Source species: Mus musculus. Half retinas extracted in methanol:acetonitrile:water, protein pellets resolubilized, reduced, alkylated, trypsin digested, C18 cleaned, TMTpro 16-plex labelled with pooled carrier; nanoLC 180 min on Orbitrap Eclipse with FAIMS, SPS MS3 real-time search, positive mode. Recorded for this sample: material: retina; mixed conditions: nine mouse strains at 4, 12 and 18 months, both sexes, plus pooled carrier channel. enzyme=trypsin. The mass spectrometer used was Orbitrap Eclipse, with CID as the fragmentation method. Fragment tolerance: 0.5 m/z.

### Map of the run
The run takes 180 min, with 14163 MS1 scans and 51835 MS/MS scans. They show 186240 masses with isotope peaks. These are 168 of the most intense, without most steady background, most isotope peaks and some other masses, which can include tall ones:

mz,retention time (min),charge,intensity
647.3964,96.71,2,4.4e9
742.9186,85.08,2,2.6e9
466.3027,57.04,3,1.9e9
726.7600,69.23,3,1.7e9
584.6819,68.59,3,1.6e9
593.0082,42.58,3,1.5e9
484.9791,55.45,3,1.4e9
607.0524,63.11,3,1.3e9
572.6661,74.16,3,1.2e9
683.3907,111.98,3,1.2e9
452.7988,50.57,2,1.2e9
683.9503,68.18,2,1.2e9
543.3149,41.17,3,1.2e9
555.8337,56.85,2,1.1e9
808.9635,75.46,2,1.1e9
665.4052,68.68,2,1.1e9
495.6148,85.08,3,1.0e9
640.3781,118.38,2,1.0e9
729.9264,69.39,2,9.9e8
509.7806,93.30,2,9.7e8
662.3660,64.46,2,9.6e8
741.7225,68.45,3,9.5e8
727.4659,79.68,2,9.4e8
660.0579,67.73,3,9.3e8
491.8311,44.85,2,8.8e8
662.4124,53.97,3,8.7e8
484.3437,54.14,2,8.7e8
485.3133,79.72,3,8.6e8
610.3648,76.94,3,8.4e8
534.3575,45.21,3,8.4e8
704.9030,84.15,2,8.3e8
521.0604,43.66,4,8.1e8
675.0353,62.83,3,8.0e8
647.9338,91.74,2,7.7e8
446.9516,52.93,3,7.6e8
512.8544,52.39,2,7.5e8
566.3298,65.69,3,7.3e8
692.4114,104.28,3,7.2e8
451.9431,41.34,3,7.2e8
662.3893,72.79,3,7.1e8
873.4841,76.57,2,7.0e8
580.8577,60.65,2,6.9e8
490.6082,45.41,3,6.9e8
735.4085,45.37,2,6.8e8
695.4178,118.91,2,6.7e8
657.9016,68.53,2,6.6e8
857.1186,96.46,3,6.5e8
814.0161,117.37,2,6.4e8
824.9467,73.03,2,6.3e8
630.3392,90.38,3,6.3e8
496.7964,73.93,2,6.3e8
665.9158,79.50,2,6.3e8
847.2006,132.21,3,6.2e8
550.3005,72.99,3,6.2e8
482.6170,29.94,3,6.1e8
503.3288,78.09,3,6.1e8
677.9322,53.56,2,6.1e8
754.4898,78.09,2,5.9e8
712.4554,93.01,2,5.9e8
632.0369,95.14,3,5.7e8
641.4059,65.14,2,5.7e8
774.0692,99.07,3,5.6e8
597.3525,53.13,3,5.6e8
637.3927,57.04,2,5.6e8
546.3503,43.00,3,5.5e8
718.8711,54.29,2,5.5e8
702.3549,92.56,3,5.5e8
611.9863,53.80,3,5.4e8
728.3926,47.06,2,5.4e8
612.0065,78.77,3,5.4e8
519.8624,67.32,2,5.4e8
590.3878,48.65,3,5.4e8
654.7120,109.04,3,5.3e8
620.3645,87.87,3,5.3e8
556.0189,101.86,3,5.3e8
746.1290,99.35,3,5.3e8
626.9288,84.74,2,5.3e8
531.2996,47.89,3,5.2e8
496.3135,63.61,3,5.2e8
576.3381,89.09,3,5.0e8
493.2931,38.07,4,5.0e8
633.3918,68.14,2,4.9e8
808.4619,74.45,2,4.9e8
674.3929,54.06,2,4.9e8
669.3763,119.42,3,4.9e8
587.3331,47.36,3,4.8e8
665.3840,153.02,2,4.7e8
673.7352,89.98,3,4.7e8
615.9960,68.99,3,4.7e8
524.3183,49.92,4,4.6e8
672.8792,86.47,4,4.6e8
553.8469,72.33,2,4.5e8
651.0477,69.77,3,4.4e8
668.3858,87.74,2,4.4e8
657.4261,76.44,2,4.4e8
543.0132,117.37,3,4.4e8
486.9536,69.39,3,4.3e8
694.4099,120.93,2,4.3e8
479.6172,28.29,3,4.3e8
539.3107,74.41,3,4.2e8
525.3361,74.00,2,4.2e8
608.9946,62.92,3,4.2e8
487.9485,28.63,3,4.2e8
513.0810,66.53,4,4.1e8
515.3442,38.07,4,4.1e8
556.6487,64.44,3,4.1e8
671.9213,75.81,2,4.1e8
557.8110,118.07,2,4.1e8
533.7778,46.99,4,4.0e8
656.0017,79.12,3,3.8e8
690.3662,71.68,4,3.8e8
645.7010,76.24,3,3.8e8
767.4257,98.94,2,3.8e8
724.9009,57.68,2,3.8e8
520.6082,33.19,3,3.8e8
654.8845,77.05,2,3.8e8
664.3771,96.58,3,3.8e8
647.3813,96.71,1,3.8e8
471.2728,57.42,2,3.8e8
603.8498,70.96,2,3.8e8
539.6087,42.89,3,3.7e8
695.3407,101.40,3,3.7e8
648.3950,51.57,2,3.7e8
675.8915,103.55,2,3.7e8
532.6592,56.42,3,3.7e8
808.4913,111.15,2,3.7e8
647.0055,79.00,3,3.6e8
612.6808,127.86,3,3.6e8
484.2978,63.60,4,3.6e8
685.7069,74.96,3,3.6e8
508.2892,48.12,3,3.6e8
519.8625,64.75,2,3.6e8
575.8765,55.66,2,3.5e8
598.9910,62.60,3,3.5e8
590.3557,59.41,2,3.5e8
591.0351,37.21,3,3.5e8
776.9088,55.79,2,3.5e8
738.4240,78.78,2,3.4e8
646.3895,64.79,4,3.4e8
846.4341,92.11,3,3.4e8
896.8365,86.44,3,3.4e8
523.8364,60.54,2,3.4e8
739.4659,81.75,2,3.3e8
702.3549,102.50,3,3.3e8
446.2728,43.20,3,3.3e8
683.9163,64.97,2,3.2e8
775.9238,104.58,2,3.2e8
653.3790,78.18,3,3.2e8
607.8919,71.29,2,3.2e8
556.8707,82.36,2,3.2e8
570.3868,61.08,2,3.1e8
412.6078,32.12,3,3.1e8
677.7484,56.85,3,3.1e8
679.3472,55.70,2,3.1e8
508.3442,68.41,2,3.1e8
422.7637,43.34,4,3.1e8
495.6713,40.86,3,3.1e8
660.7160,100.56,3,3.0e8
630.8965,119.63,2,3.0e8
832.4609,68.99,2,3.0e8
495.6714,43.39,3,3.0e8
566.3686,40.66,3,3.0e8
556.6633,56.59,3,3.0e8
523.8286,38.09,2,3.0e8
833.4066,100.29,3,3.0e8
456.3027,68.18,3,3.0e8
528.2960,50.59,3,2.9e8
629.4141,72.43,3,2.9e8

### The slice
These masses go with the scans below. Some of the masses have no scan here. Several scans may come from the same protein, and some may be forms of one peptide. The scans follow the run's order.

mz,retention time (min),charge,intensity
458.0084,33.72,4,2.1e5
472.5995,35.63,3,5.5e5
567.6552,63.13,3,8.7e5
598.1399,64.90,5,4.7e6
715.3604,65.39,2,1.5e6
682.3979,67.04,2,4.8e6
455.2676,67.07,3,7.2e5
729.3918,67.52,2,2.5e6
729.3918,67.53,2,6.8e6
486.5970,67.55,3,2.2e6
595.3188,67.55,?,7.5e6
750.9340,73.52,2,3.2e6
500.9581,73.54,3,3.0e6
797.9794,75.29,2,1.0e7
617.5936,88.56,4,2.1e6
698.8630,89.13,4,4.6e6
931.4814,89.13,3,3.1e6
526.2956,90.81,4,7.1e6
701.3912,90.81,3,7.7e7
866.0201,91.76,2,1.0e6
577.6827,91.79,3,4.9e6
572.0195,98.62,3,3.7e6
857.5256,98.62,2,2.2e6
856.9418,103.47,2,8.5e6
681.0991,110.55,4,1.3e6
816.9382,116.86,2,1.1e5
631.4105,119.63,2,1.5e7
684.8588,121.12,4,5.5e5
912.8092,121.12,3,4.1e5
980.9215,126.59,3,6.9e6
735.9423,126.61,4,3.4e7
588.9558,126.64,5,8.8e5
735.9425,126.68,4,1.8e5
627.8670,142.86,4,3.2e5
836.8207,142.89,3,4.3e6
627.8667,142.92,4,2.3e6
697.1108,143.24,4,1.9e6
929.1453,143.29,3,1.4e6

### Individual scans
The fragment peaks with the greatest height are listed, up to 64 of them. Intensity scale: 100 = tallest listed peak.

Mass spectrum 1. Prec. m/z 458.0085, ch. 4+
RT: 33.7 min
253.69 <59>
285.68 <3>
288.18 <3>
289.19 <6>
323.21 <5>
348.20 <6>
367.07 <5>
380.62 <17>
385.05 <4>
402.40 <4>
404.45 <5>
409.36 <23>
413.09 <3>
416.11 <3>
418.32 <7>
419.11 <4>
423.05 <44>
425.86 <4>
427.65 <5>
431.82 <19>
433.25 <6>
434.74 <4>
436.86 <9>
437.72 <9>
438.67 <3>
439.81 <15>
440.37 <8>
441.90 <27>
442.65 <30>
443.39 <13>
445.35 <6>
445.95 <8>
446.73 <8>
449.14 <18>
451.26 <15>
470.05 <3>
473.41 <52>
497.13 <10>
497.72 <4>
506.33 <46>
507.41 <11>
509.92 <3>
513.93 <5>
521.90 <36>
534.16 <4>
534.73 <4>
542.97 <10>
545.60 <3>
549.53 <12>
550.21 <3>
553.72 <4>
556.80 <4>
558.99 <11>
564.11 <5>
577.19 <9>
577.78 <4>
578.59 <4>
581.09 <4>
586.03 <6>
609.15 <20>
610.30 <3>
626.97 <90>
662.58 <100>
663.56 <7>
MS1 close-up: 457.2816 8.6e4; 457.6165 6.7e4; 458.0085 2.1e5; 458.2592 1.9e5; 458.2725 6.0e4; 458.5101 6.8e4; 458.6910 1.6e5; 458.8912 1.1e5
Likeliest peptide: [+304.2071]-GRPSQDPPLAPPHR
Confidence in the match: very high
Source protein: Lysine-specific demethylase 9 (Rsbn1, Q80T69)
Marked peaks: 662.58 is b10(2+); 626.97 is b9(2+); 253.69 is y4(2+); 473.41 is b6(2+); 506.33 is y4; 521.90 is b7(2+); 442.65 is y8(2+); 409.36 is y3; 507.41 is y4 M+1; 577.19 is y5

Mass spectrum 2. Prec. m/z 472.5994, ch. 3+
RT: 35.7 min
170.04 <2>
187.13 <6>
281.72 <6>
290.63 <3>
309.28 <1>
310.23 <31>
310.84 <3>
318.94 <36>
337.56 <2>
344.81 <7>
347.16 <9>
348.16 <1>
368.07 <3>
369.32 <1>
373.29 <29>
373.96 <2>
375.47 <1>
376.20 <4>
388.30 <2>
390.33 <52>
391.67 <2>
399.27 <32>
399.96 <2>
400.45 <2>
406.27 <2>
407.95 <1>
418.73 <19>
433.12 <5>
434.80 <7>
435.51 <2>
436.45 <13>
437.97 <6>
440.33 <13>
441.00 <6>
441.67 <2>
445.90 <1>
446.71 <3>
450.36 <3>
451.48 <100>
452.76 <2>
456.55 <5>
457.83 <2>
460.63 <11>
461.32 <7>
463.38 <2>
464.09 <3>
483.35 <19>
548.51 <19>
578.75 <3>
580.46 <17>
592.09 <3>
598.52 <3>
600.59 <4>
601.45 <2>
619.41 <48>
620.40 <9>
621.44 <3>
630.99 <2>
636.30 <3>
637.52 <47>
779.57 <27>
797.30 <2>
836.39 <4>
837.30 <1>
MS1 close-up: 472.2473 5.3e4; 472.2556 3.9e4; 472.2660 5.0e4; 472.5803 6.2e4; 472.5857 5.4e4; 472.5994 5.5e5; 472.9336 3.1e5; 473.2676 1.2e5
Likeliest peptide: [+304.2071]-M[+15.9949]QAQGEK[+304.2071]
Confidence in the match: high
Source protein: Solute carrier family 25 (mitochondrial carrier; phosphate carrier), member 23 (Slc25a23, F7BBH5)
Marked peaks: 451.48 is y1; 390.33 is b4(2+); 637.52 is y3; 779.57 is b4; 418.73 is y5(2+) or b5(2+); 580.46 is y2 or b2

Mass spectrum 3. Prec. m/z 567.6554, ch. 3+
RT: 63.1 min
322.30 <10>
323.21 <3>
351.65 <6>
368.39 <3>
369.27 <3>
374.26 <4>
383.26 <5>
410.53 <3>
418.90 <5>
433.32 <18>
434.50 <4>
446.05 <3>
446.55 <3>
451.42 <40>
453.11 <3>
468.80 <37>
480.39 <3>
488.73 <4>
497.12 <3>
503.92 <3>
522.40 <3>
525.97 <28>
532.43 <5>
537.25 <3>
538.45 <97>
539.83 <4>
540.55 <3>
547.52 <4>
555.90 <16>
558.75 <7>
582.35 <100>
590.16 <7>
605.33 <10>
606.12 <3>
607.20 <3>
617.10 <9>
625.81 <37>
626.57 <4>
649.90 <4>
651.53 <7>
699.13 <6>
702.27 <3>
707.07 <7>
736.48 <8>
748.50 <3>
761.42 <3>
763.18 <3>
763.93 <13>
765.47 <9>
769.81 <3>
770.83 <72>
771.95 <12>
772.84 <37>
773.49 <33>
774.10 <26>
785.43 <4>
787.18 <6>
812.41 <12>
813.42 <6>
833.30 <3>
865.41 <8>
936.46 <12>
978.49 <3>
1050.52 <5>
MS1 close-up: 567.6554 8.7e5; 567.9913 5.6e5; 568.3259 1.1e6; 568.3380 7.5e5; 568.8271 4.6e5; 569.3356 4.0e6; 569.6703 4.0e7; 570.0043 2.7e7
Likeliest peptide: [+304.2071]-ANDPYANLSK[+304.2071]
Confidence in the match: very high
Source protein: ATP-binding cassette sub-family F member 1 (Abcf1, Q6P542)
Marked peaks: 582.35 is b8(2+); 538.45 is y2; 451.42 is y1; 625.81 is b9(2+); 468.80 is b6(2+); 525.97 is b7(2+); 433.32 is y1-H2O or b5(2+); 936.46 is b6; 605.33 is b3; 765.47 is y4; 617.10 is b9-H2O(2+); 865.41 is b5; 651.53 is y3; 1050.52 is b7; 418.90 is y5(2+); 748.50 is y4-NH3

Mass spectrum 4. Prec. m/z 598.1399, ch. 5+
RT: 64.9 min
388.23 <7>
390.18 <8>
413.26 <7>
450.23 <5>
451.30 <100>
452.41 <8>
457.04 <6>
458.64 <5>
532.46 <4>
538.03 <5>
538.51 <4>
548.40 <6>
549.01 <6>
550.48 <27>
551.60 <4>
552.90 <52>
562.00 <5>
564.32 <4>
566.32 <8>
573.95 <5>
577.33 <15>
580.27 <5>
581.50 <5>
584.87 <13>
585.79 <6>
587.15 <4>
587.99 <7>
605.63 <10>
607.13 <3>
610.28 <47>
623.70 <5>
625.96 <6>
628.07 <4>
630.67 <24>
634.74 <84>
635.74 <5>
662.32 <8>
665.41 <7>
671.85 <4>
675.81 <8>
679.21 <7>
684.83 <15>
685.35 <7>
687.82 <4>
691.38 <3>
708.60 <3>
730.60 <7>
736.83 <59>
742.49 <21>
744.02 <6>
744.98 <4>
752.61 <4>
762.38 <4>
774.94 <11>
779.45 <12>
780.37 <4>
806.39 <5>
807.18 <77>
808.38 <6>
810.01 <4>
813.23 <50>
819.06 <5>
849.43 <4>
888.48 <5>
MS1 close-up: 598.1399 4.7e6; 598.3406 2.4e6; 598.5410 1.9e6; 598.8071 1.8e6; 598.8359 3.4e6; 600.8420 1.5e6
Likeliest peptide: [+304.2071]-SPSRPLPEVTDEYK[+304.2071]NDVK[+304.2071]
Confidence in the match: very high
Source protein: Lupus La protein homolog (Ssb, P32067)
Marked peaks: 451.30 is y1; 634.74 is b9(2+); 807.18 is b12(2+); 736.83 is b14(3+); 813.23 is b16(3+); 550.48 is y2; 742.49 is b11(2+); 684.83 is b10(2+); 584.87 is b8(2+); 779.45 is y4; 774.94 is b15(3+); 675.81 is b10-H2O(2+); 452.41 is y1 M+1; 665.41 is y3; 780.37 is y4 M+1; 551.60 is y2 M+1

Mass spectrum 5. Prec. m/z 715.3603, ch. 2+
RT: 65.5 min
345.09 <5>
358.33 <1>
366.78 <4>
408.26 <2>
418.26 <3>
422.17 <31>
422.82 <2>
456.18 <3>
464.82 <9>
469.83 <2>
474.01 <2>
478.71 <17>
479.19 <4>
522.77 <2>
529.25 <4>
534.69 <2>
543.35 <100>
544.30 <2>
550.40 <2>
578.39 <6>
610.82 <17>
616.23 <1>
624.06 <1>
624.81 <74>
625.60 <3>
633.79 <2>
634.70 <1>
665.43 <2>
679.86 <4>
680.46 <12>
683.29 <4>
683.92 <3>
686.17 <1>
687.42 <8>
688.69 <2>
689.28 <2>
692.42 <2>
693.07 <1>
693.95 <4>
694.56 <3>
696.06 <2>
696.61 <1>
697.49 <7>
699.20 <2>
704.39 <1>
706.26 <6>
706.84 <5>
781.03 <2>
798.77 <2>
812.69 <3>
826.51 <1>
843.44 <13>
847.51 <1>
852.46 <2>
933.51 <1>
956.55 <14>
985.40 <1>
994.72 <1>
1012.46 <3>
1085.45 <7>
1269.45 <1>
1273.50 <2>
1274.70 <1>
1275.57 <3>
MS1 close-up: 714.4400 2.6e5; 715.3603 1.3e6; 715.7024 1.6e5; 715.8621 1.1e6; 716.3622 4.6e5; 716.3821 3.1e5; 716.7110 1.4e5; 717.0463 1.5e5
Likeliest peptide: [+304.2071]-IC[+57.0215]HQIEYY
Confidence in the match: very high
Source protein: Lupus La protein homolog (Ssb, P32067)
Marked peaks: 543.35 is b6(2+); 624.81 is b7(2+); 422.17 is b4(2+); 478.71 is b5(2+); 956.55 is b5; 843.44 is b4; 687.42 is a3; 1085.45 is b6; 578.39 is b2; 345.09 is y2; 1012.46 is y7; 418.26 is b1; 456.18 is y3-H2O

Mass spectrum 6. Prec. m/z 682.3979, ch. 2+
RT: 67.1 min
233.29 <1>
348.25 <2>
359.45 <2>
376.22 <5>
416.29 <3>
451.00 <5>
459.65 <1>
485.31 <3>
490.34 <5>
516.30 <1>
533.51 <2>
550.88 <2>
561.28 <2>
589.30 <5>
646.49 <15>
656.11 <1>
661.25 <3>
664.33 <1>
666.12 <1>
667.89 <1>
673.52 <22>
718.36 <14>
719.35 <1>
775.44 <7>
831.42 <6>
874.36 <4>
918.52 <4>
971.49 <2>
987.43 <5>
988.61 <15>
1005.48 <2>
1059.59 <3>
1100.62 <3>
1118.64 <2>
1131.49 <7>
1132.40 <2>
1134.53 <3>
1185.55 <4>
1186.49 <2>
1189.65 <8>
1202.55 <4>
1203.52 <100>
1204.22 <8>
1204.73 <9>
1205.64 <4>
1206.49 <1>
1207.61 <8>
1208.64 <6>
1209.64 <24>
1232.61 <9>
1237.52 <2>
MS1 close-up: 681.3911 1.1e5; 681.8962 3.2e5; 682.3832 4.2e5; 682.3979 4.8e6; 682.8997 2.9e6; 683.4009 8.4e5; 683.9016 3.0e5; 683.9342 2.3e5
Likeliest peptide: [+304.2071]-ANVELSSLAR
Confidence in the match: very high
Source protein: Acidic leucine-rich nuclear phosphoprotein 32 family member E (Anp32e, P97822)
Marked peaks: 673.52 is p-H2O(2+); 646.49 is y6; 988.61 is y9; 718.36 is b4; 1189.65 is b9; 775.44 is y7; 831.42 is b5; 589.30 is b3; 490.34 is b2; 376.22 is b1; 987.43 is b7-H2O; 874.36 is y8; 918.52 is b6; 1100.62 is b8-H2O; 1005.48 is b7; 971.49 is y9-NH3; 1118.64 is b8; 348.25 is a1; 719.35 is b4 M+1

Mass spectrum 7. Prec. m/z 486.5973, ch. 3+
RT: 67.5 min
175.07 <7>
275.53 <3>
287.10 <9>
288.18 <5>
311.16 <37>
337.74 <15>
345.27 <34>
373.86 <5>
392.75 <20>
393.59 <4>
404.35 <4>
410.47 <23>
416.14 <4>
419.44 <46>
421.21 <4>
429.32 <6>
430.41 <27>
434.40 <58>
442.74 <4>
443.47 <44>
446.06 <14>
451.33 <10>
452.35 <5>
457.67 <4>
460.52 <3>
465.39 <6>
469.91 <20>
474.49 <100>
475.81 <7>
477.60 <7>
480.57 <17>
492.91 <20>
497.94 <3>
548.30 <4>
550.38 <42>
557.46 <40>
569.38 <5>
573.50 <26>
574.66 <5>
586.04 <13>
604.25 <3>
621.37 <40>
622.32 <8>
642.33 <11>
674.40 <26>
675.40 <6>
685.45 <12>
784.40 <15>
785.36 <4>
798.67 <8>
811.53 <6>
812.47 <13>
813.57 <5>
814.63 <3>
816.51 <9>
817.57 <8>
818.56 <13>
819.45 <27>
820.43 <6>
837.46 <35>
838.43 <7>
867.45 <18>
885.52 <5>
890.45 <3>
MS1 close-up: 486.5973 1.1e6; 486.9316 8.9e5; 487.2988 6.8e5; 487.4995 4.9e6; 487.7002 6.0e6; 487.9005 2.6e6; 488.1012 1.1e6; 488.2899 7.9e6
Likeliest peptide: [+304.2071]-NMAYTVEGIR
Confidence in the match: very high
Source protein: Cytochrome b-c1 complex subunit 2, mitochondrial (Uqcrc2, Q9DB77)
Marked peaks: 474.49 is y4; 434.40 is b5-H2O(2+); 419.44 is y7(2+); 443.47 is b5(2+); 550.38 is b2; 557.46 is b7(2+); 621.37 is b3; 311.16 is b3(2+); 837.46 is y7; 345.27 is y3; 819.45 is y7-H2O; 674.40 is y6; 573.50 is y5; 410.47 is y7-H2O(2+); 492.91 is b6(2+); 392.75 is b4(2+); 867.45 is b5-H2O; 337.74 is y6(2+); 784.40 is b4; 586.04 is b8(2+); 642.33 is b9(2+); 287.10 is y5(2+); 622.32 is b3 M+1; 838.43 is y7 M+1; 175.07 is y1; 675.40 is y6 M+1; 885.52 is b5; 574.66 is y5 M+1; 548.30 is b7-H2O(2+); 785.36 is b4 M+1

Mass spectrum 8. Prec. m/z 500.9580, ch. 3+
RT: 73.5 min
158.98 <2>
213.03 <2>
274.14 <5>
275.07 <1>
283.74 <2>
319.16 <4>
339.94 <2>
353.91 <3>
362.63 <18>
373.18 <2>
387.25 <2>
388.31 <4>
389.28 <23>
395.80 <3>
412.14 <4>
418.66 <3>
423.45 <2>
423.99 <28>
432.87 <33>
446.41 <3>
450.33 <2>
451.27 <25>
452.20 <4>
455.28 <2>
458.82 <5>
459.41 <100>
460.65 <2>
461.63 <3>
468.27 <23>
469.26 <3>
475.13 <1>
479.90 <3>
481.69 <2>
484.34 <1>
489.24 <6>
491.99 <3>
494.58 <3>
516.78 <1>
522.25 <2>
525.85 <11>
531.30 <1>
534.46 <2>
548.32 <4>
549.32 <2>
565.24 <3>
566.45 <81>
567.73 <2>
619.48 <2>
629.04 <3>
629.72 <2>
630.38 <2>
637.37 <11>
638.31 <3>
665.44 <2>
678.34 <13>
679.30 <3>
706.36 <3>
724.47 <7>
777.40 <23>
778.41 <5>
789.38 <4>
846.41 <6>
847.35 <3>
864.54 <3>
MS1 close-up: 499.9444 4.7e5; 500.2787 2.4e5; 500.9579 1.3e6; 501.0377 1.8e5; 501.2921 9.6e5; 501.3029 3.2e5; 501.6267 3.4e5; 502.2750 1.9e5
Likeliest peptide: [+304.2071]-LMEVSADK[+304.2071]
Confidence in the match: very high
Source protein: Lupus La protein homolog (Ssb, P32067)
Marked peaks: 459.41 is b6-H2O(2+); 566.45 is y2; 432.87 is b5(2+); 423.99 is b5-H2O(2+); 451.27 is y1; 389.28 is b4(2+); 777.40 is b4; 362.63 is y4(2+); 678.34 is b3; 525.85 is b7(2+); 637.37 is y3; 724.47 is y4; 846.41 is b5-H2O; 778.41 is b4 M+1; 412.14 is y5(2+); 319.16 is y3(2+); 452.20 is y1 M+1; 548.32 is y2-H2O; 638.31 is y3 M+1; 847.35 is b5-H2O M+1; 864.54 is b5; 706.36 is y4-H2O; 679.30 is b3 M+1

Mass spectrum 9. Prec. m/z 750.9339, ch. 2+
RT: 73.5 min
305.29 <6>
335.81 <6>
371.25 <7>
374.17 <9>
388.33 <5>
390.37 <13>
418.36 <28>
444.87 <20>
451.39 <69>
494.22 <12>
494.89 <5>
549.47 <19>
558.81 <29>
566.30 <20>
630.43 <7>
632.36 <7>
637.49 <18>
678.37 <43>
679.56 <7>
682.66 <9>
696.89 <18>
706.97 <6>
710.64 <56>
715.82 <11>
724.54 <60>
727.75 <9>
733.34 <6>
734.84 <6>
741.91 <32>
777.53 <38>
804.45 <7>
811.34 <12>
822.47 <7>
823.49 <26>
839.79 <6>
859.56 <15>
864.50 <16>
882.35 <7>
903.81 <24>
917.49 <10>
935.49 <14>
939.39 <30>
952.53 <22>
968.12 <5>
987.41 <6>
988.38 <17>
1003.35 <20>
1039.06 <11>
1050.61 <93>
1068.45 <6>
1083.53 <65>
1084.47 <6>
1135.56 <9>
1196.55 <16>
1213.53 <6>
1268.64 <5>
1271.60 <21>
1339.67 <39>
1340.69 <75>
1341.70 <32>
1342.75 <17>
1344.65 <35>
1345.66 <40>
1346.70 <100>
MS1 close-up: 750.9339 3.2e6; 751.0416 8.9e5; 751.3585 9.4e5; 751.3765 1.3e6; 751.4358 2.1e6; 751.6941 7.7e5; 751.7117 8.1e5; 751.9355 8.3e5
Same neutral mass as scan 8, at another charge and at about the same time. Recurring here: that scan's b3, b4, b5, y1, y2, y3 and y4.
Likeliest peptide: [+304.2071]-LMEVSADK[+304.2071]
Confidence in the match: very high
Source protein: Lupus La protein homolog (Ssb, P32067)
Marked peaks: 1050.61 is b7; 451.39 is y1; 1083.53 is y7; 724.54 is y4; 678.37 is b3; 777.53 is b4; 741.91 is p-H2O(2+); 418.36 is b1; 823.49 is y5; 952.53 is y6; 566.30 is y2; 549.47 is b2; 637.49 is y3; 864.50 is b5; 935.49 is b6; 390.37 is a1; 917.49 is b6-H2O; 679.56 is b3 M+1; 1084.47 is y7 M+1

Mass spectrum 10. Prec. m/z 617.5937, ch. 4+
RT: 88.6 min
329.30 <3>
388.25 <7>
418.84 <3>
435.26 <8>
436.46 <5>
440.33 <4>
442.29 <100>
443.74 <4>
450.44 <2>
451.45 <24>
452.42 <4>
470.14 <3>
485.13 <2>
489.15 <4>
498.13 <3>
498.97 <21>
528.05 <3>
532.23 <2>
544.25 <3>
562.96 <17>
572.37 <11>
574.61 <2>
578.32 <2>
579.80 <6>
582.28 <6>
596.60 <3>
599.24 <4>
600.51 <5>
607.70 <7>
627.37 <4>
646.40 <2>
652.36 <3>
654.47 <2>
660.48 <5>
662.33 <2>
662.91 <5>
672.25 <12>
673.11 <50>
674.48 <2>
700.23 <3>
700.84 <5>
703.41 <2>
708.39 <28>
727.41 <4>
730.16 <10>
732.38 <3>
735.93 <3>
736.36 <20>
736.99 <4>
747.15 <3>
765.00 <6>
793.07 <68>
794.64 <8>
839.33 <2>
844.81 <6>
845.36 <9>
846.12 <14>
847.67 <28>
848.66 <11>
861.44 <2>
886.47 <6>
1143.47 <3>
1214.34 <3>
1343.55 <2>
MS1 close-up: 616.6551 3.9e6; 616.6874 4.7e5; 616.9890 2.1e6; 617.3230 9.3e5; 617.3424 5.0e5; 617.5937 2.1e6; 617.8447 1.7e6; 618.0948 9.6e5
Likeliest peptide: [+42.0106]-GEMEQLRQEAEQLK[+304.2071]K[+304.2071]
Confidence in the match: very high
Source protein: Guanine nucleotide-binding protein G(I)/G(S)/G(T) subunit beta-3 (Gnb3, Q61011)
Marked peaks: 442.29 is y2(2+); 793.07 is b13(2+); 451.45 is y1; 498.97 is b8-H2O(2+) or y3(2+); 736.36 is b12(2+); 562.96 is y4(2+); 672.25 is b11(2+); 572.37 is b9(2+); 730.16 is b6; 886.47 is b7; 452.42 is y1 M+1; 489.15 is b4; 443.74 is b7(2+); 1143.47 is b9; 1343.55 is b11

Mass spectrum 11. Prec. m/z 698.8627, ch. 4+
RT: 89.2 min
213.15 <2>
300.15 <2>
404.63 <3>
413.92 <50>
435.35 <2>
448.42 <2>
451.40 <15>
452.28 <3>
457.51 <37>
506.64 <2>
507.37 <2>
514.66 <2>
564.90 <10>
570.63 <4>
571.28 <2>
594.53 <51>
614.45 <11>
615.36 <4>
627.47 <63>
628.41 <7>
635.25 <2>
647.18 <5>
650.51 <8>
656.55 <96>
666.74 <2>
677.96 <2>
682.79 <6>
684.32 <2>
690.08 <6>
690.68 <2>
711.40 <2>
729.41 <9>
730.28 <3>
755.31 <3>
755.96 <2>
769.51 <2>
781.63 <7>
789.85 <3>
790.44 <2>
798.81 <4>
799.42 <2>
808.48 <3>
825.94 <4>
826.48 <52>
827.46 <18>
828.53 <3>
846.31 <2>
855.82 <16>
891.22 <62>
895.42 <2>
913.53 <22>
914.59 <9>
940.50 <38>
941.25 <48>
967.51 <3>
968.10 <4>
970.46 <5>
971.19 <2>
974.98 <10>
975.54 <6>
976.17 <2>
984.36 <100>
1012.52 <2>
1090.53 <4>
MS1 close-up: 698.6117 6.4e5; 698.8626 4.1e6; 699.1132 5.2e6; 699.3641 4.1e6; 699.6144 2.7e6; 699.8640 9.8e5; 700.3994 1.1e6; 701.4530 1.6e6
Likeliest peptide: [+304.2071]-TVFVGHTGDC[+57.0215]MSLAVSPDYK[+304.2071]
Confidence in the match: very high
Source protein: Guanine nucleotide-binding protein G(I)/G(S)/G(T) subunit beta-3 (Gnb3, Q61011)
Marked peaks: 984.36 is b16(2+); 891.22 is b14(2+); 826.48 is y4; 413.92 is y4(2+); 940.50 is b15(2+); 457.51 is y5(2+); 913.53 is y5; 827.46 is y4 M+1; 855.82 is b13(2+); 451.40 is y1; 614.45 is y2; 974.98 is b16-H2O(2+); 914.59 is y5 M+1; 729.41 is y3; 690.08 is b10(2+); 798.81 is b12(2+); 615.36 is y2 M+1; 730.28 is y3 M+1; 452.28 is y1 M+1; 755.31 is b11(2+); 789.85 is b12-H2O(2+)

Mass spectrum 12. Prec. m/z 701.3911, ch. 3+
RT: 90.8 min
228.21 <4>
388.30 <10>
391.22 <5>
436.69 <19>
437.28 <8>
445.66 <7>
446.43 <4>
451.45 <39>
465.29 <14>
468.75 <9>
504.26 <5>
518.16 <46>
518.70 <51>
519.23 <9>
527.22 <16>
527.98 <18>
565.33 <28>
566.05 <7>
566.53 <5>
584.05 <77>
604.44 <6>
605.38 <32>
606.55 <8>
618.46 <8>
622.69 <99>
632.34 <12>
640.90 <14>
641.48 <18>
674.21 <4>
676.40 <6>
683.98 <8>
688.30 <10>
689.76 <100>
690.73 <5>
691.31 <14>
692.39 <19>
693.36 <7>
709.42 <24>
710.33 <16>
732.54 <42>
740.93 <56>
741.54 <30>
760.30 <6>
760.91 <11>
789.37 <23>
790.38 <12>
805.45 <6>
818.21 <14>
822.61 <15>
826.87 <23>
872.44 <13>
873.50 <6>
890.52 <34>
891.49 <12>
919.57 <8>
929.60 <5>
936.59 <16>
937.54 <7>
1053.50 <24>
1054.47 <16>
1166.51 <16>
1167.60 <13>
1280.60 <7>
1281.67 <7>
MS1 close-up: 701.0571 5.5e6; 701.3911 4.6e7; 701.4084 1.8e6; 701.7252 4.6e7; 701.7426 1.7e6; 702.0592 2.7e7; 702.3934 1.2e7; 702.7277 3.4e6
Likeliest peptide: [+304.2071]-C[+57.0215]PNLTYLNLSGNK[+304.2071]
Confidence in the match: very high
Source protein: Acidic leucine-rich nuclear phosphoprotein 32 family member E (Anp32e, P97822)
Marked peaks: 584.05 is b7(2+); 740.93 is b10(2+); 518.16 is b6-H2O(2+); 451.45 is y1; 890.52 is b5; 605.38 is y3-NH3; 565.33 is y2; 1053.50 is b6; 709.42 is y4; 789.37 is b4; 826.87 is b12(2+); 692.39 is y4-NH3; 1054.47 is b6 M+1; 527.22 is b6(2+); 936.59 is y6; 1166.51 is b7; 822.61 is y5; 640.90 is b8(2+); 465.29 is b1; 872.44 is b5-H2O; 1167.60 is b7 M+1; 891.49 is b5 M+1; 790.38 is b4 M+1; 468.75 is y6(2+); 437.28 is a1; 919.57 is y6-NH3; 606.55 is y3-NH3 M+1; 1280.60 is b8; 1281.67 is b8 M+1; 937.54 is y6 M+1; 693.36 is y4-NH3 M+1; 676.40 is b3; 604.44 is y3-H2O; 805.45 is y5-NH3

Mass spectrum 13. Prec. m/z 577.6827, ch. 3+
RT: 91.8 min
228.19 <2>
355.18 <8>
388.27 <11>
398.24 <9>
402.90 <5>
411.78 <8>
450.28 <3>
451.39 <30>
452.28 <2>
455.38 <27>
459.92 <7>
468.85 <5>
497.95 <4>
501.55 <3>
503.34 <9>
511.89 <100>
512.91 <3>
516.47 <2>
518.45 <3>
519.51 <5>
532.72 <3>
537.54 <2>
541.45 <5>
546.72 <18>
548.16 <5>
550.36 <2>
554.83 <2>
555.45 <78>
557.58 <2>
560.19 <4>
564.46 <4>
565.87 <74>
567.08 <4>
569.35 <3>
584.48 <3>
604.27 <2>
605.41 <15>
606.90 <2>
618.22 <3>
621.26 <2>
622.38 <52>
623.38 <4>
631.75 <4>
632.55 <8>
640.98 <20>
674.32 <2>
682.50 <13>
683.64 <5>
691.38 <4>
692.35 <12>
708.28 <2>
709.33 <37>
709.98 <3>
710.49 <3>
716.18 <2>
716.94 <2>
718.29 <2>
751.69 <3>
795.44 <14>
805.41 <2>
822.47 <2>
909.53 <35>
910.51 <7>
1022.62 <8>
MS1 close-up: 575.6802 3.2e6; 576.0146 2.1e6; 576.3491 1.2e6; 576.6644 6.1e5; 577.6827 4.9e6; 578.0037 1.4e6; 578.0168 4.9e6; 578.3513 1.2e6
Against scan 12, this peptide measures about 371.13 Da lighter. Shared peaks include scan 12's y1, y4, y5 and y6(2+). Shifted by that mass, divided by the ion's charge: that scan's b5 to 519.51 (b2 here), b6 to 682.50 (b3 here), b7 to 795.44 (b4 here), b7(2+) to 398.24 (b4(2+) here), b8 to 909.53 (b5 here).
Likeliest peptide: [+304.2071]-LTYLNLSGNK[+304.2071]
Confidence in the match: very high
Source protein: Acidic leucine-rich nuclear phosphoprotein 32 family member E (Anp32e, P97822)
Marked peaks: 511.89 is b6(2+); 555.45 is b7(2+); 622.38 is y3; 709.33 is y4; 909.53 is b5; 451.39 is y1; 455.38 is b5(2+); 640.98 is b9(2+); 546.72 is b7-H2O(2+) or b7-NH3(2+); 605.41 is y3-NH3; 795.44 is b4; 682.50 is b3; 692.35 is y4-NH3; 398.24 is b4(2+); 411.78 is y5(2+); 1022.62 is b6; 910.51 is b5 M+1; 468.85 is y6(2+); 519.51 is b2; 683.64 is b3 M+1; 691.38 is y4-H2O; 623.38 is y3 M+1; 452.28 is y1 M+1; 822.47 is y5

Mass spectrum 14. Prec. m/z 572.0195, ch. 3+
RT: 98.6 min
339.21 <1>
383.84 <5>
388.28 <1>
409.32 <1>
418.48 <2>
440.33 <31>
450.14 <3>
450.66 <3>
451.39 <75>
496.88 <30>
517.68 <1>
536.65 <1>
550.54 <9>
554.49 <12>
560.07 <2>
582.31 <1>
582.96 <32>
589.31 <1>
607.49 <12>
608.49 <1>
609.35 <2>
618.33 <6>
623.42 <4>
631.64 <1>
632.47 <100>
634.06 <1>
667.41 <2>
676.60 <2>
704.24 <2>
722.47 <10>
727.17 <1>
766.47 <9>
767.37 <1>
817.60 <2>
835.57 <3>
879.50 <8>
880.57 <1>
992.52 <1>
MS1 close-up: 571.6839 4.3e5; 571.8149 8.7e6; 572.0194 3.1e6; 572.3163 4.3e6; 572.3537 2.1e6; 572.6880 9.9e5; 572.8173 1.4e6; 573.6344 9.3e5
Likeliest peptide: [+304.2071]-AYQVILDGVK[+304.2071]
Confidence in the match: very high
Source protein: Apoptosis inhibitor 5 (Api5, O35841)
Marked peaks: 632.47 is b9(2+); 451.39 is y1; 582.96 is b8(2+); 440.33 is b5(2+); 496.88 is b6(2+); 554.49 is b7(2+); 607.49 is y3; 722.47 is y4; 550.54 is y2; 766.47 is b4; 879.50 is b5; 383.84 is b4(2+); 623.42 is b9-H2O(2+); 835.57 is y5; 418.48 is y5(2+); 667.41 is b3; 767.37 is b4 M+1; 608.49 is y3 M+1; 880.57 is b5 M+1

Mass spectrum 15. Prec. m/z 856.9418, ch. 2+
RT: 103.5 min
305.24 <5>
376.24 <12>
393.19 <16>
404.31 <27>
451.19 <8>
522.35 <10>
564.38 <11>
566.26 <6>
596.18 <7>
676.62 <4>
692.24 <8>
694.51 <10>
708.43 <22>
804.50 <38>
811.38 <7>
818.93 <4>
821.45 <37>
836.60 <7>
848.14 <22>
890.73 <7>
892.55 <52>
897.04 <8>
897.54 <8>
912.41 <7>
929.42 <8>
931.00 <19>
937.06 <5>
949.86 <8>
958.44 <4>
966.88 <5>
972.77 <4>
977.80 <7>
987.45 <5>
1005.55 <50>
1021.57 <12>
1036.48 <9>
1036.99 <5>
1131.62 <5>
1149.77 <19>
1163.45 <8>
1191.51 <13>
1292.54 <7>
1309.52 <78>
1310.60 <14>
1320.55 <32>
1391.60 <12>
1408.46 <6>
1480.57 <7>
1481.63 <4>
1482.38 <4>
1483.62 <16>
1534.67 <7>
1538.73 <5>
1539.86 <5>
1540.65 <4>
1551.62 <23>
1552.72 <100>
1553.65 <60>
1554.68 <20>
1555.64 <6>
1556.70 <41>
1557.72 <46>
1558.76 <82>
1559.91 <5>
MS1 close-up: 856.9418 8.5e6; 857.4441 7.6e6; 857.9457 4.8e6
Likeliest peptide: [+304.2071]-VC[+57.0215]QEAIWEAFR
Confidence in the match: very high
Source protein: Interphotoreceptor matrix proteoglycan 2 (Impg2, Q80XH2)
Marked peaks: 1309.52 is y10; 892.55 is y7; 1005.55 is b6; 804.50 is b4-NH3; 821.45 is y6 or b4; 1320.55 is b8; 404.31 is b1; 848.14 is p-H2O(2+); 708.43 is y5; 1149.77 is y9; 393.19 is y3; 1310.60 is y10 M+1; 1191.51 is b7; 1391.60 is b9; 1021.57 is y8; 376.24 is a1 or y3-NH3; 564.38 is b2; 522.35 is y4; 692.24 is b3; 1539.86 is b10 M+1; 1538.73 is b10; 987.45 is b6-H2O; 1131.62 is y9-H2O; 305.24 is y2-NH3

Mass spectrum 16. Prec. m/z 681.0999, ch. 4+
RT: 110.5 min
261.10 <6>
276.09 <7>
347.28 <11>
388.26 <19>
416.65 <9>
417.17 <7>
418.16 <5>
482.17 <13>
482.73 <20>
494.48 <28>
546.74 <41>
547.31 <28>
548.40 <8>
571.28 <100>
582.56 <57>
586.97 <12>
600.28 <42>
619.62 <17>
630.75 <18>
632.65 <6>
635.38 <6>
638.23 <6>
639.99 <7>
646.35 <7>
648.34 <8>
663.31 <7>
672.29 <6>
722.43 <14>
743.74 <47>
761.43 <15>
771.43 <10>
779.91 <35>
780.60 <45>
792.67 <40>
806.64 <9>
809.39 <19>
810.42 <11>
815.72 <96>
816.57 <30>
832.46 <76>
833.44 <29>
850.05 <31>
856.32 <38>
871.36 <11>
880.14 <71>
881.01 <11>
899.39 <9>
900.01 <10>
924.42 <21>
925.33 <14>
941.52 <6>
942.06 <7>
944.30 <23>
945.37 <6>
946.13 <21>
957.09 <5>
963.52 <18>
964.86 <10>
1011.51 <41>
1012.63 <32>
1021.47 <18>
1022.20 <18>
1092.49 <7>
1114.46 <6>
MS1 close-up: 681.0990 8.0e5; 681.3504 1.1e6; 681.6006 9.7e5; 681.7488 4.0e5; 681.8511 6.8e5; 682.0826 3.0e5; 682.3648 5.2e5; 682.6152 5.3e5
Likeliest peptide: [+304.2071]-LLDDAMEADK[+304.2071]SDEWFATR
Confidence in the match: very high
Source protein: Glyoxalase domain-containing protein 4 (Glod4, Q9CPV4)
Marked peaks: 815.72 is y11(2+); 832.46 is b5; 880.14 is y12(2+); 1011.51 is y8; 856.32 is b10(2+); 779.91 is y10(2+); 1012.63 is y8 M+1; 833.44 is b5 M+1; 924.42 is y7; 809.39 is y6; 1021.47 is b13(2+); 963.52 is b6; 630.75 is y13(3+) or b9-H2O(2+); 761.43 is b4; 925.33 is y7 M+1; 722.43 is y9(2+); 482.17 is y9(3+) or b6(2+); 586.97 is y12(3+); 347.28 is y3; 810.42 is y6 M+1; 806.64 is y11-H2O(2+); 899.39 is b11(2+); 1092.49 is b7; 646.35 is b3; 639.99 is b9(2+); 276.09 is y2; 663.31 is y5-NH3; 1114.46 is b14(2+); 957.09 is b12(2+)

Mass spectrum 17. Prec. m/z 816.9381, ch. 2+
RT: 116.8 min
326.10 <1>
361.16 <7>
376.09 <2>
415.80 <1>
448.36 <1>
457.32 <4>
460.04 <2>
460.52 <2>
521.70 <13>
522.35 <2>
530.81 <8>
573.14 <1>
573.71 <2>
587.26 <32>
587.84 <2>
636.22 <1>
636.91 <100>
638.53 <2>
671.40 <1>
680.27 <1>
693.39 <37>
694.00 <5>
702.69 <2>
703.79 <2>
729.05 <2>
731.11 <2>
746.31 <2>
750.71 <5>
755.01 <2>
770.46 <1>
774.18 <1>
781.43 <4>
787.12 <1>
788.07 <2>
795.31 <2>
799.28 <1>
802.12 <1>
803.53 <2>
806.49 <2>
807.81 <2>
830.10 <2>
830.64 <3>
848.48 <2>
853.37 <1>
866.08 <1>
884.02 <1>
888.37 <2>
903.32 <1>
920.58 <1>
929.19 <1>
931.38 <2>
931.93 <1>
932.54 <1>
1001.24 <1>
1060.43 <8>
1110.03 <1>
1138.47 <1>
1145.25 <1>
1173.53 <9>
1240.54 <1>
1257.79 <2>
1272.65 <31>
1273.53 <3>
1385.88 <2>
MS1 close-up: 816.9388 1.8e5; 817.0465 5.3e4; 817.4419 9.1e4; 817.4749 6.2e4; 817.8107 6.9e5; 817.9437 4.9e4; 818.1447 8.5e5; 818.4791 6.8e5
Likeliest peptide: [+304.2071]-APEEVTELVLDN
Confidence in the match: very high
Source protein: Acidic leucine-rich nuclear phosphoprotein 32 family member E (Anp32e, P97822)
Marked peaks: 1272.65 is b9; 1173.53 is b8; 1060.43 is b7; 361.16 is y3; 830.64 is b5; 1273.53 is b9 M+1; 931.38 is b6; 803.53 is y7; 460.04 is y4; 376.09 is b1; 1385.88 is b10

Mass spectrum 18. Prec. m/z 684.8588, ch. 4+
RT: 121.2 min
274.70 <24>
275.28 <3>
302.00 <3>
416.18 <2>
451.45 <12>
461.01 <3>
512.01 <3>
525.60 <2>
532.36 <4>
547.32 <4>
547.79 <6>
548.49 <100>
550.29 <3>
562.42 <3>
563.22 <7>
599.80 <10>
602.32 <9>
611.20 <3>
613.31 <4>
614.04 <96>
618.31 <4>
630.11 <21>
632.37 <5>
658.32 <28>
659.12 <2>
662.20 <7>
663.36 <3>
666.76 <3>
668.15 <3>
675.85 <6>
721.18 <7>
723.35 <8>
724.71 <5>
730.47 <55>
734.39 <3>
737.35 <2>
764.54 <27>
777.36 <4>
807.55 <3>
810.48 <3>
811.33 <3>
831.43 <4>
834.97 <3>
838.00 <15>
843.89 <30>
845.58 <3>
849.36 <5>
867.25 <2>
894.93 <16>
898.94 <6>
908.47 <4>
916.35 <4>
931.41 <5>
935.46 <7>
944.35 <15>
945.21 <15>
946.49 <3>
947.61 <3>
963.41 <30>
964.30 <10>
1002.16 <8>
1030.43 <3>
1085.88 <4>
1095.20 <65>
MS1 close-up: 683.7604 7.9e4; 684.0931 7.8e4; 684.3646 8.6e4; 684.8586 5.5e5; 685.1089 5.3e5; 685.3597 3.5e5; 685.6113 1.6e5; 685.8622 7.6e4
Likeliest peptide: [+304.2071]-HWLDSPWPGFFNVDGEPK[+304.2071]
Confidence in the match: very high
Source protein: 2-oxoglutarate dehydrogenase-like, mitochondrial (Ogdhl, E9Q7L0)
Marked peaks: 548.49 is y2; 614.04 is b7(2+); 1095.20 is b16(2+); 764.54 is b10(2+); 274.70 is y2(2+); 894.93 is b12(2+); 838.00 is b11(2+); 944.35 is b13(2+); 451.45 is y1; 1002.16 is b14(2+); 831.43 is y5-H2O; 734.39 is y4

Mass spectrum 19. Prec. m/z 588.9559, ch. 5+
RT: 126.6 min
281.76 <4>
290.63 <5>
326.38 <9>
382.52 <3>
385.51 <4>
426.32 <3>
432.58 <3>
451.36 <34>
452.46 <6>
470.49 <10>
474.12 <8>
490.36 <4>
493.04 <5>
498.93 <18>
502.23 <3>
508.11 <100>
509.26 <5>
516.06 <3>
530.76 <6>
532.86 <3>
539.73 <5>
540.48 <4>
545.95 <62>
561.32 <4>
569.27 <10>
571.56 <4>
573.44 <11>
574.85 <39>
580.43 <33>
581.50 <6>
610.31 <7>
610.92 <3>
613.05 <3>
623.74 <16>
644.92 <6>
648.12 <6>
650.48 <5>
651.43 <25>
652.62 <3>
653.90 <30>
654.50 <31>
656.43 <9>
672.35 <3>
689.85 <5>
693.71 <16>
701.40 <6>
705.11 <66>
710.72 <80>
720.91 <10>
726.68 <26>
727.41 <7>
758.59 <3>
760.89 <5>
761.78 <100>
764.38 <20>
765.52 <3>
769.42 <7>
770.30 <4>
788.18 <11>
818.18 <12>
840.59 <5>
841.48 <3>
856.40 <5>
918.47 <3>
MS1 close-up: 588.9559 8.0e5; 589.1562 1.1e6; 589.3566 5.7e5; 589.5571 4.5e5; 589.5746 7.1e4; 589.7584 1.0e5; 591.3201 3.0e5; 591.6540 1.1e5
Likeliest peptide: [+304.2071]-K[+304.2071]LELSDNIISGGLEVLAEK[+304.2071]
Confidence in the match: very high
Source protein: Acidic leucine-rich nuclear phosphoprotein 32 family member E (Anp32e, P97822)
Marked peaks: 761.78 is b8(2+); 710.72 is y11(2+); 705.11 is b7(2+); 451.36 is y1; 580.43 is y2; 653.90 is y10(2+); 651.43 is y3; 764.38 is y4; 818.18 is b9(2+); 326.38 is y3(2+); 452.46 is y1 M+1; 581.50 is y2 M+1; 652.62 is y3 M+1; 765.52 is y4 M+1

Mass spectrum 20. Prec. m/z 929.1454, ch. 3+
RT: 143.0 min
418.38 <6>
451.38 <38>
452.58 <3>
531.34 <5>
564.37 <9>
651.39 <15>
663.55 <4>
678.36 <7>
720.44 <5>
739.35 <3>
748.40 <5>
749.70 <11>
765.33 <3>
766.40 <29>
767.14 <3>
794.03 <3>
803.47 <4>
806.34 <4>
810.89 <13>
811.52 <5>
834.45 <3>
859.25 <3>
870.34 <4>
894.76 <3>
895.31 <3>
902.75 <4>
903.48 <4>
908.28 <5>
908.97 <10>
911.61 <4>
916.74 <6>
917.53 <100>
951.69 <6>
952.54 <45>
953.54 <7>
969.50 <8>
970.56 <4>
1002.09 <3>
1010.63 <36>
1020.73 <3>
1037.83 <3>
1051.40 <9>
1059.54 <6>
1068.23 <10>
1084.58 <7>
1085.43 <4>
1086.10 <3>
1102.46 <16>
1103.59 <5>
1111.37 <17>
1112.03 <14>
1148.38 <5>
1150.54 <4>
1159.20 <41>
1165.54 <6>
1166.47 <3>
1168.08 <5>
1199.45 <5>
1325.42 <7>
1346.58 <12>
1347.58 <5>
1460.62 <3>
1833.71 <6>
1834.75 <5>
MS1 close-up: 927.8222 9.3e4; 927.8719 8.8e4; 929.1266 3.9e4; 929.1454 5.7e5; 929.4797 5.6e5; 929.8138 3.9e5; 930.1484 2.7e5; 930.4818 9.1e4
Likeliest peptide: [+304.2071]-LLFAGYDDFNC[+57.0215]NVWDSLK[+304.2071]
Confidence in the match: very high
Source protein: Guanine nucleotide-binding protein G(I)/G(S)/G(T) subunit beta-3 (Gnb3, Q61011)
Marked peaks: 917.53 is b13(2+); 952.54 is y5; 1159.20 is b17-H2O(2+); 451.38 is y1; 1010.63 is b14(2+); 766.40 is y4; 1111.37 is b16(2+); 1102.46 is b16-H2O(2+); 651.39 is y3; 810.89 is b11(2+); 1346.58 is b9; 1068.23 is b15(2+); 908.97 is y12(2+); 1051.40 is y6; 564.37 is y2; 969.50 is b6; 953.54 is y5 M+1; 1084.58 is b7; 678.36 is b3; 1165.54 is y7; 1833.71 is b13; 418.38 is b1; 1834.75 is b13 M+1; 1347.58 is b9 M+1; 1168.08 is b17(2+); 531.34 is b2; 748.40 is y4-H2O; 720.44 is y9(2+); 1199.45 is b8; 970.56 is b6 M+1; 1085.43 is b7 M+1; 806.34 is b5; 1460.62 is b10; 1166.47 is y7 M+1; 794.03 is y10(2+)

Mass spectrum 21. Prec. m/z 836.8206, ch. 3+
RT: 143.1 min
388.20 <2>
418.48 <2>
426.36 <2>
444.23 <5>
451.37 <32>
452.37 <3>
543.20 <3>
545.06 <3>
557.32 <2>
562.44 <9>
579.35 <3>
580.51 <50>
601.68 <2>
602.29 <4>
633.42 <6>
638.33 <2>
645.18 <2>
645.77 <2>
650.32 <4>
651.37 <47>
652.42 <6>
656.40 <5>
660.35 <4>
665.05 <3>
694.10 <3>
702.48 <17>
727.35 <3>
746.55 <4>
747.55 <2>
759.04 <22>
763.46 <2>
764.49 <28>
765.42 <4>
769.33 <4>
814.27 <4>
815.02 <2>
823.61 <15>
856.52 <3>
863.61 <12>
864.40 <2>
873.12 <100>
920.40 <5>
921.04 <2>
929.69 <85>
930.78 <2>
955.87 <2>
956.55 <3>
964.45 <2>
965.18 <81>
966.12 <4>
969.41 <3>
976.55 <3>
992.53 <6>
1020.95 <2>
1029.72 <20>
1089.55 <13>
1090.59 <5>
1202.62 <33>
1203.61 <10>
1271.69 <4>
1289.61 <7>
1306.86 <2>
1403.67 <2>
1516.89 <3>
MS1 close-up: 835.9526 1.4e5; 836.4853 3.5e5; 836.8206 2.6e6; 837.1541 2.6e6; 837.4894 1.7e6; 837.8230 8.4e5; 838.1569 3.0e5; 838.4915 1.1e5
Against scan 19, the neutral mass is about 432.30 Da lighter. Recurring here: that scan's y1, y2, y3 and y4.
Likeliest peptide: [+304.2071]-LELSDNIISGGLEVLAEK[+304.2071]
Confidence in the match: very high
Source protein: Acidic leucine-rich nuclear phosphoprotein 32 family member E (Anp32e, P97822)
Marked peaks: 873.12 is b14(2+); 929.69 is b15(2+); 965.18 is b16(2+); 580.51 is y2; 651.37 is y3; 1202.62 is b8; 451.37 is y1; 764.49 is y4; 759.04 is b12(2+); 1029.72 is b17(2+); 702.48 is b11(2+); 823.61 is b13(2+); 1089.55 is b7; 863.61 is y5; 1203.61 is b8 M+1; 562.44 is y2-H2O; 1289.61 is b9; 633.42 is y3-H2O; 652.42 is y3 M+1; 992.53 is y6; 1090.59 is b7 M+1; 1271.69 is b9-H2O; 660.35 is b3; 765.42 is y4 M+1; 976.55 is b6; 665.05 is b10-H2O(2+); 452.37 is y1 M+1; 1516.89 is b12; 1403.67 is b11

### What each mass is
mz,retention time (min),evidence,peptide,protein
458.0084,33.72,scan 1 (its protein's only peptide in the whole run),[+304.2071]-GRPSQDPPLAPPHR,Rsbn1 (rests on one peptide)
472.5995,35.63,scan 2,[+304.2071]-M[+15.9949]QAQGEK[+304.2071],Slc25a23
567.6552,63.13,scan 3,[+304.2071]-ANDPYANLSK[+304.2071],Abcf1
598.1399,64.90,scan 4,[+304.2071]-SPSRPLPEVTDEYK[+304.2071]NDVK[+304.2071],Ssb
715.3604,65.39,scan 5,[+304.2071]-IC[+57.0215]HQIEYY,Ssb
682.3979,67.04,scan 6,[+304.2071]-ANVELSSLAR,Anp32e
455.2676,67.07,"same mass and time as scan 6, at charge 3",[+304.2071]-ANVELSSLAR,Anp32e
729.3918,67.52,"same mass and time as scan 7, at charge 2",[+304.2071]-NMAYTVEGIR,Uqcrc2
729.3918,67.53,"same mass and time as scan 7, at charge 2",[+304.2071]-NMAYTVEGIR,Uqcrc2
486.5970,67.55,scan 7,[+304.2071]-NMAYTVEGIR,Uqcrc2
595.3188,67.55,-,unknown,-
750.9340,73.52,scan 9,[+304.2071]-LMEVSADK[+304.2071],Ssb
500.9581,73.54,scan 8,[+304.2071]-LMEVSADK[+304.2071],Ssb
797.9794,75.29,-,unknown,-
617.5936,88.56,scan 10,[+42.0106]-GEMEQLRQEAEQLK[+304.2071]K[+304.2071],Gnb3
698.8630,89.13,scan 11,[+304.2071]-TVFVGHTGDC[+57.0215]MSLAVSPDYK[+304.2071],Gnb3
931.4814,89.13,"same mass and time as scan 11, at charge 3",[+304.2071]-TVFVGHTGDC[+57.0215]MSLAVSPDYK[+304.2071],Gnb3
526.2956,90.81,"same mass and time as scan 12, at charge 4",[+304.2071]-C[+57.0215]PNLTYLNLSGNK[+304.2071],Anp32e
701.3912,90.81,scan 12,[+304.2071]-C[+57.0215]PNLTYLNLSGNK[+304.2071],Anp32e
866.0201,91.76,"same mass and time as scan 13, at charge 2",[+304.2071]-LTYLNLSGNK[+304.2071],Anp32e
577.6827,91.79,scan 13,[+304.2071]-LTYLNLSGNK[+304.2071],Anp32e
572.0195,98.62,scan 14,[+304.2071]-AYQVILDGVK[+304.2071],Api5
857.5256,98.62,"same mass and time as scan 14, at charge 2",[+304.2071]-AYQVILDGVK[+304.2071],Api5
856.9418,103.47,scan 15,[+304.2071]-VC[+57.0215]QEAIWEAFR,Impg2
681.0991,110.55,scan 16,[+304.2071]-LLDDAMEADK[+304.2071]SDEWFATR,Glod4
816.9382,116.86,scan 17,[+304.2071]-APEEVTELVLDN,Anp32e
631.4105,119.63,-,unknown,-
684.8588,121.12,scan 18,[+304.2071]-HWLDSPWPGFFNVDGEPK[+304.2071],Ogdhl
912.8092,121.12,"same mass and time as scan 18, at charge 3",[+304.2071]-HWLDSPWPGFFNVDGEPK[+304.2071],Ogdhl
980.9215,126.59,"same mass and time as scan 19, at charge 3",[+304.2071]-K[+304.2071]LELSDNIISGGLEVLAEK[+304.2071],Anp32e
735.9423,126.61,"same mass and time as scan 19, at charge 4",[+304.2071]-K[+304.2071]LELSDNIISGGLEVLAEK[+304.2071],Anp32e
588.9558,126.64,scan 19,[+304.2071]-K[+304.2071]LELSDNIISGGLEVLAEK[+304.2071],Anp32e
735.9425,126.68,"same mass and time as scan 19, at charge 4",[+304.2071]-K[+304.2071]LELSDNIISGGLEVLAEK[+304.2071],Anp32e
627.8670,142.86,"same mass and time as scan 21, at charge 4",[+304.2071]-LELSDNIISGGLEVLAEK[+304.2071],Anp32e
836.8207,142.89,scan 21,[+304.2071]-LELSDNIISGGLEVLAEK[+304.2071],Anp32e
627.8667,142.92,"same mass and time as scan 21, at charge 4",[+304.2071]-LELSDNIISGGLEVLAEK[+304.2071],Anp32e
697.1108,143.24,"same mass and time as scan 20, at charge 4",[+304.2071]-LLFAGYDDFNC[+57.0215]NVWDSLK[+304.2071],Gnb3
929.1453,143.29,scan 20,[+304.2071]-LLFAGYDDFNC[+57.0215]NVWDSLK[+304.2071],Gnb3

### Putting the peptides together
- Scans 4, 5, 8 and 9: 3 peptides of Lupus La protein homolog (Ssb, P32067). These scans cover residues 17-24, 79-86 and 92-109 of its 415 residues.
- Scans 6, 12, 13, 17, 19 and 21: 6 peptides of Acidic leucine-rich nuclear phosphoprotein 32 family member E (Anp32e, P97822). These scans cover residues 15-26, 50-59 and 68-99 of its 260 residues.
- Scans 10, 11 and 20: 3 peptides of Guanine nucleotide-binding protein G(I)/G(S)/G(T) subunit beta-3 (Gnb3, Q61011). These scans cover residues 2-16, 178-197 and 284-301 of its 340 residues.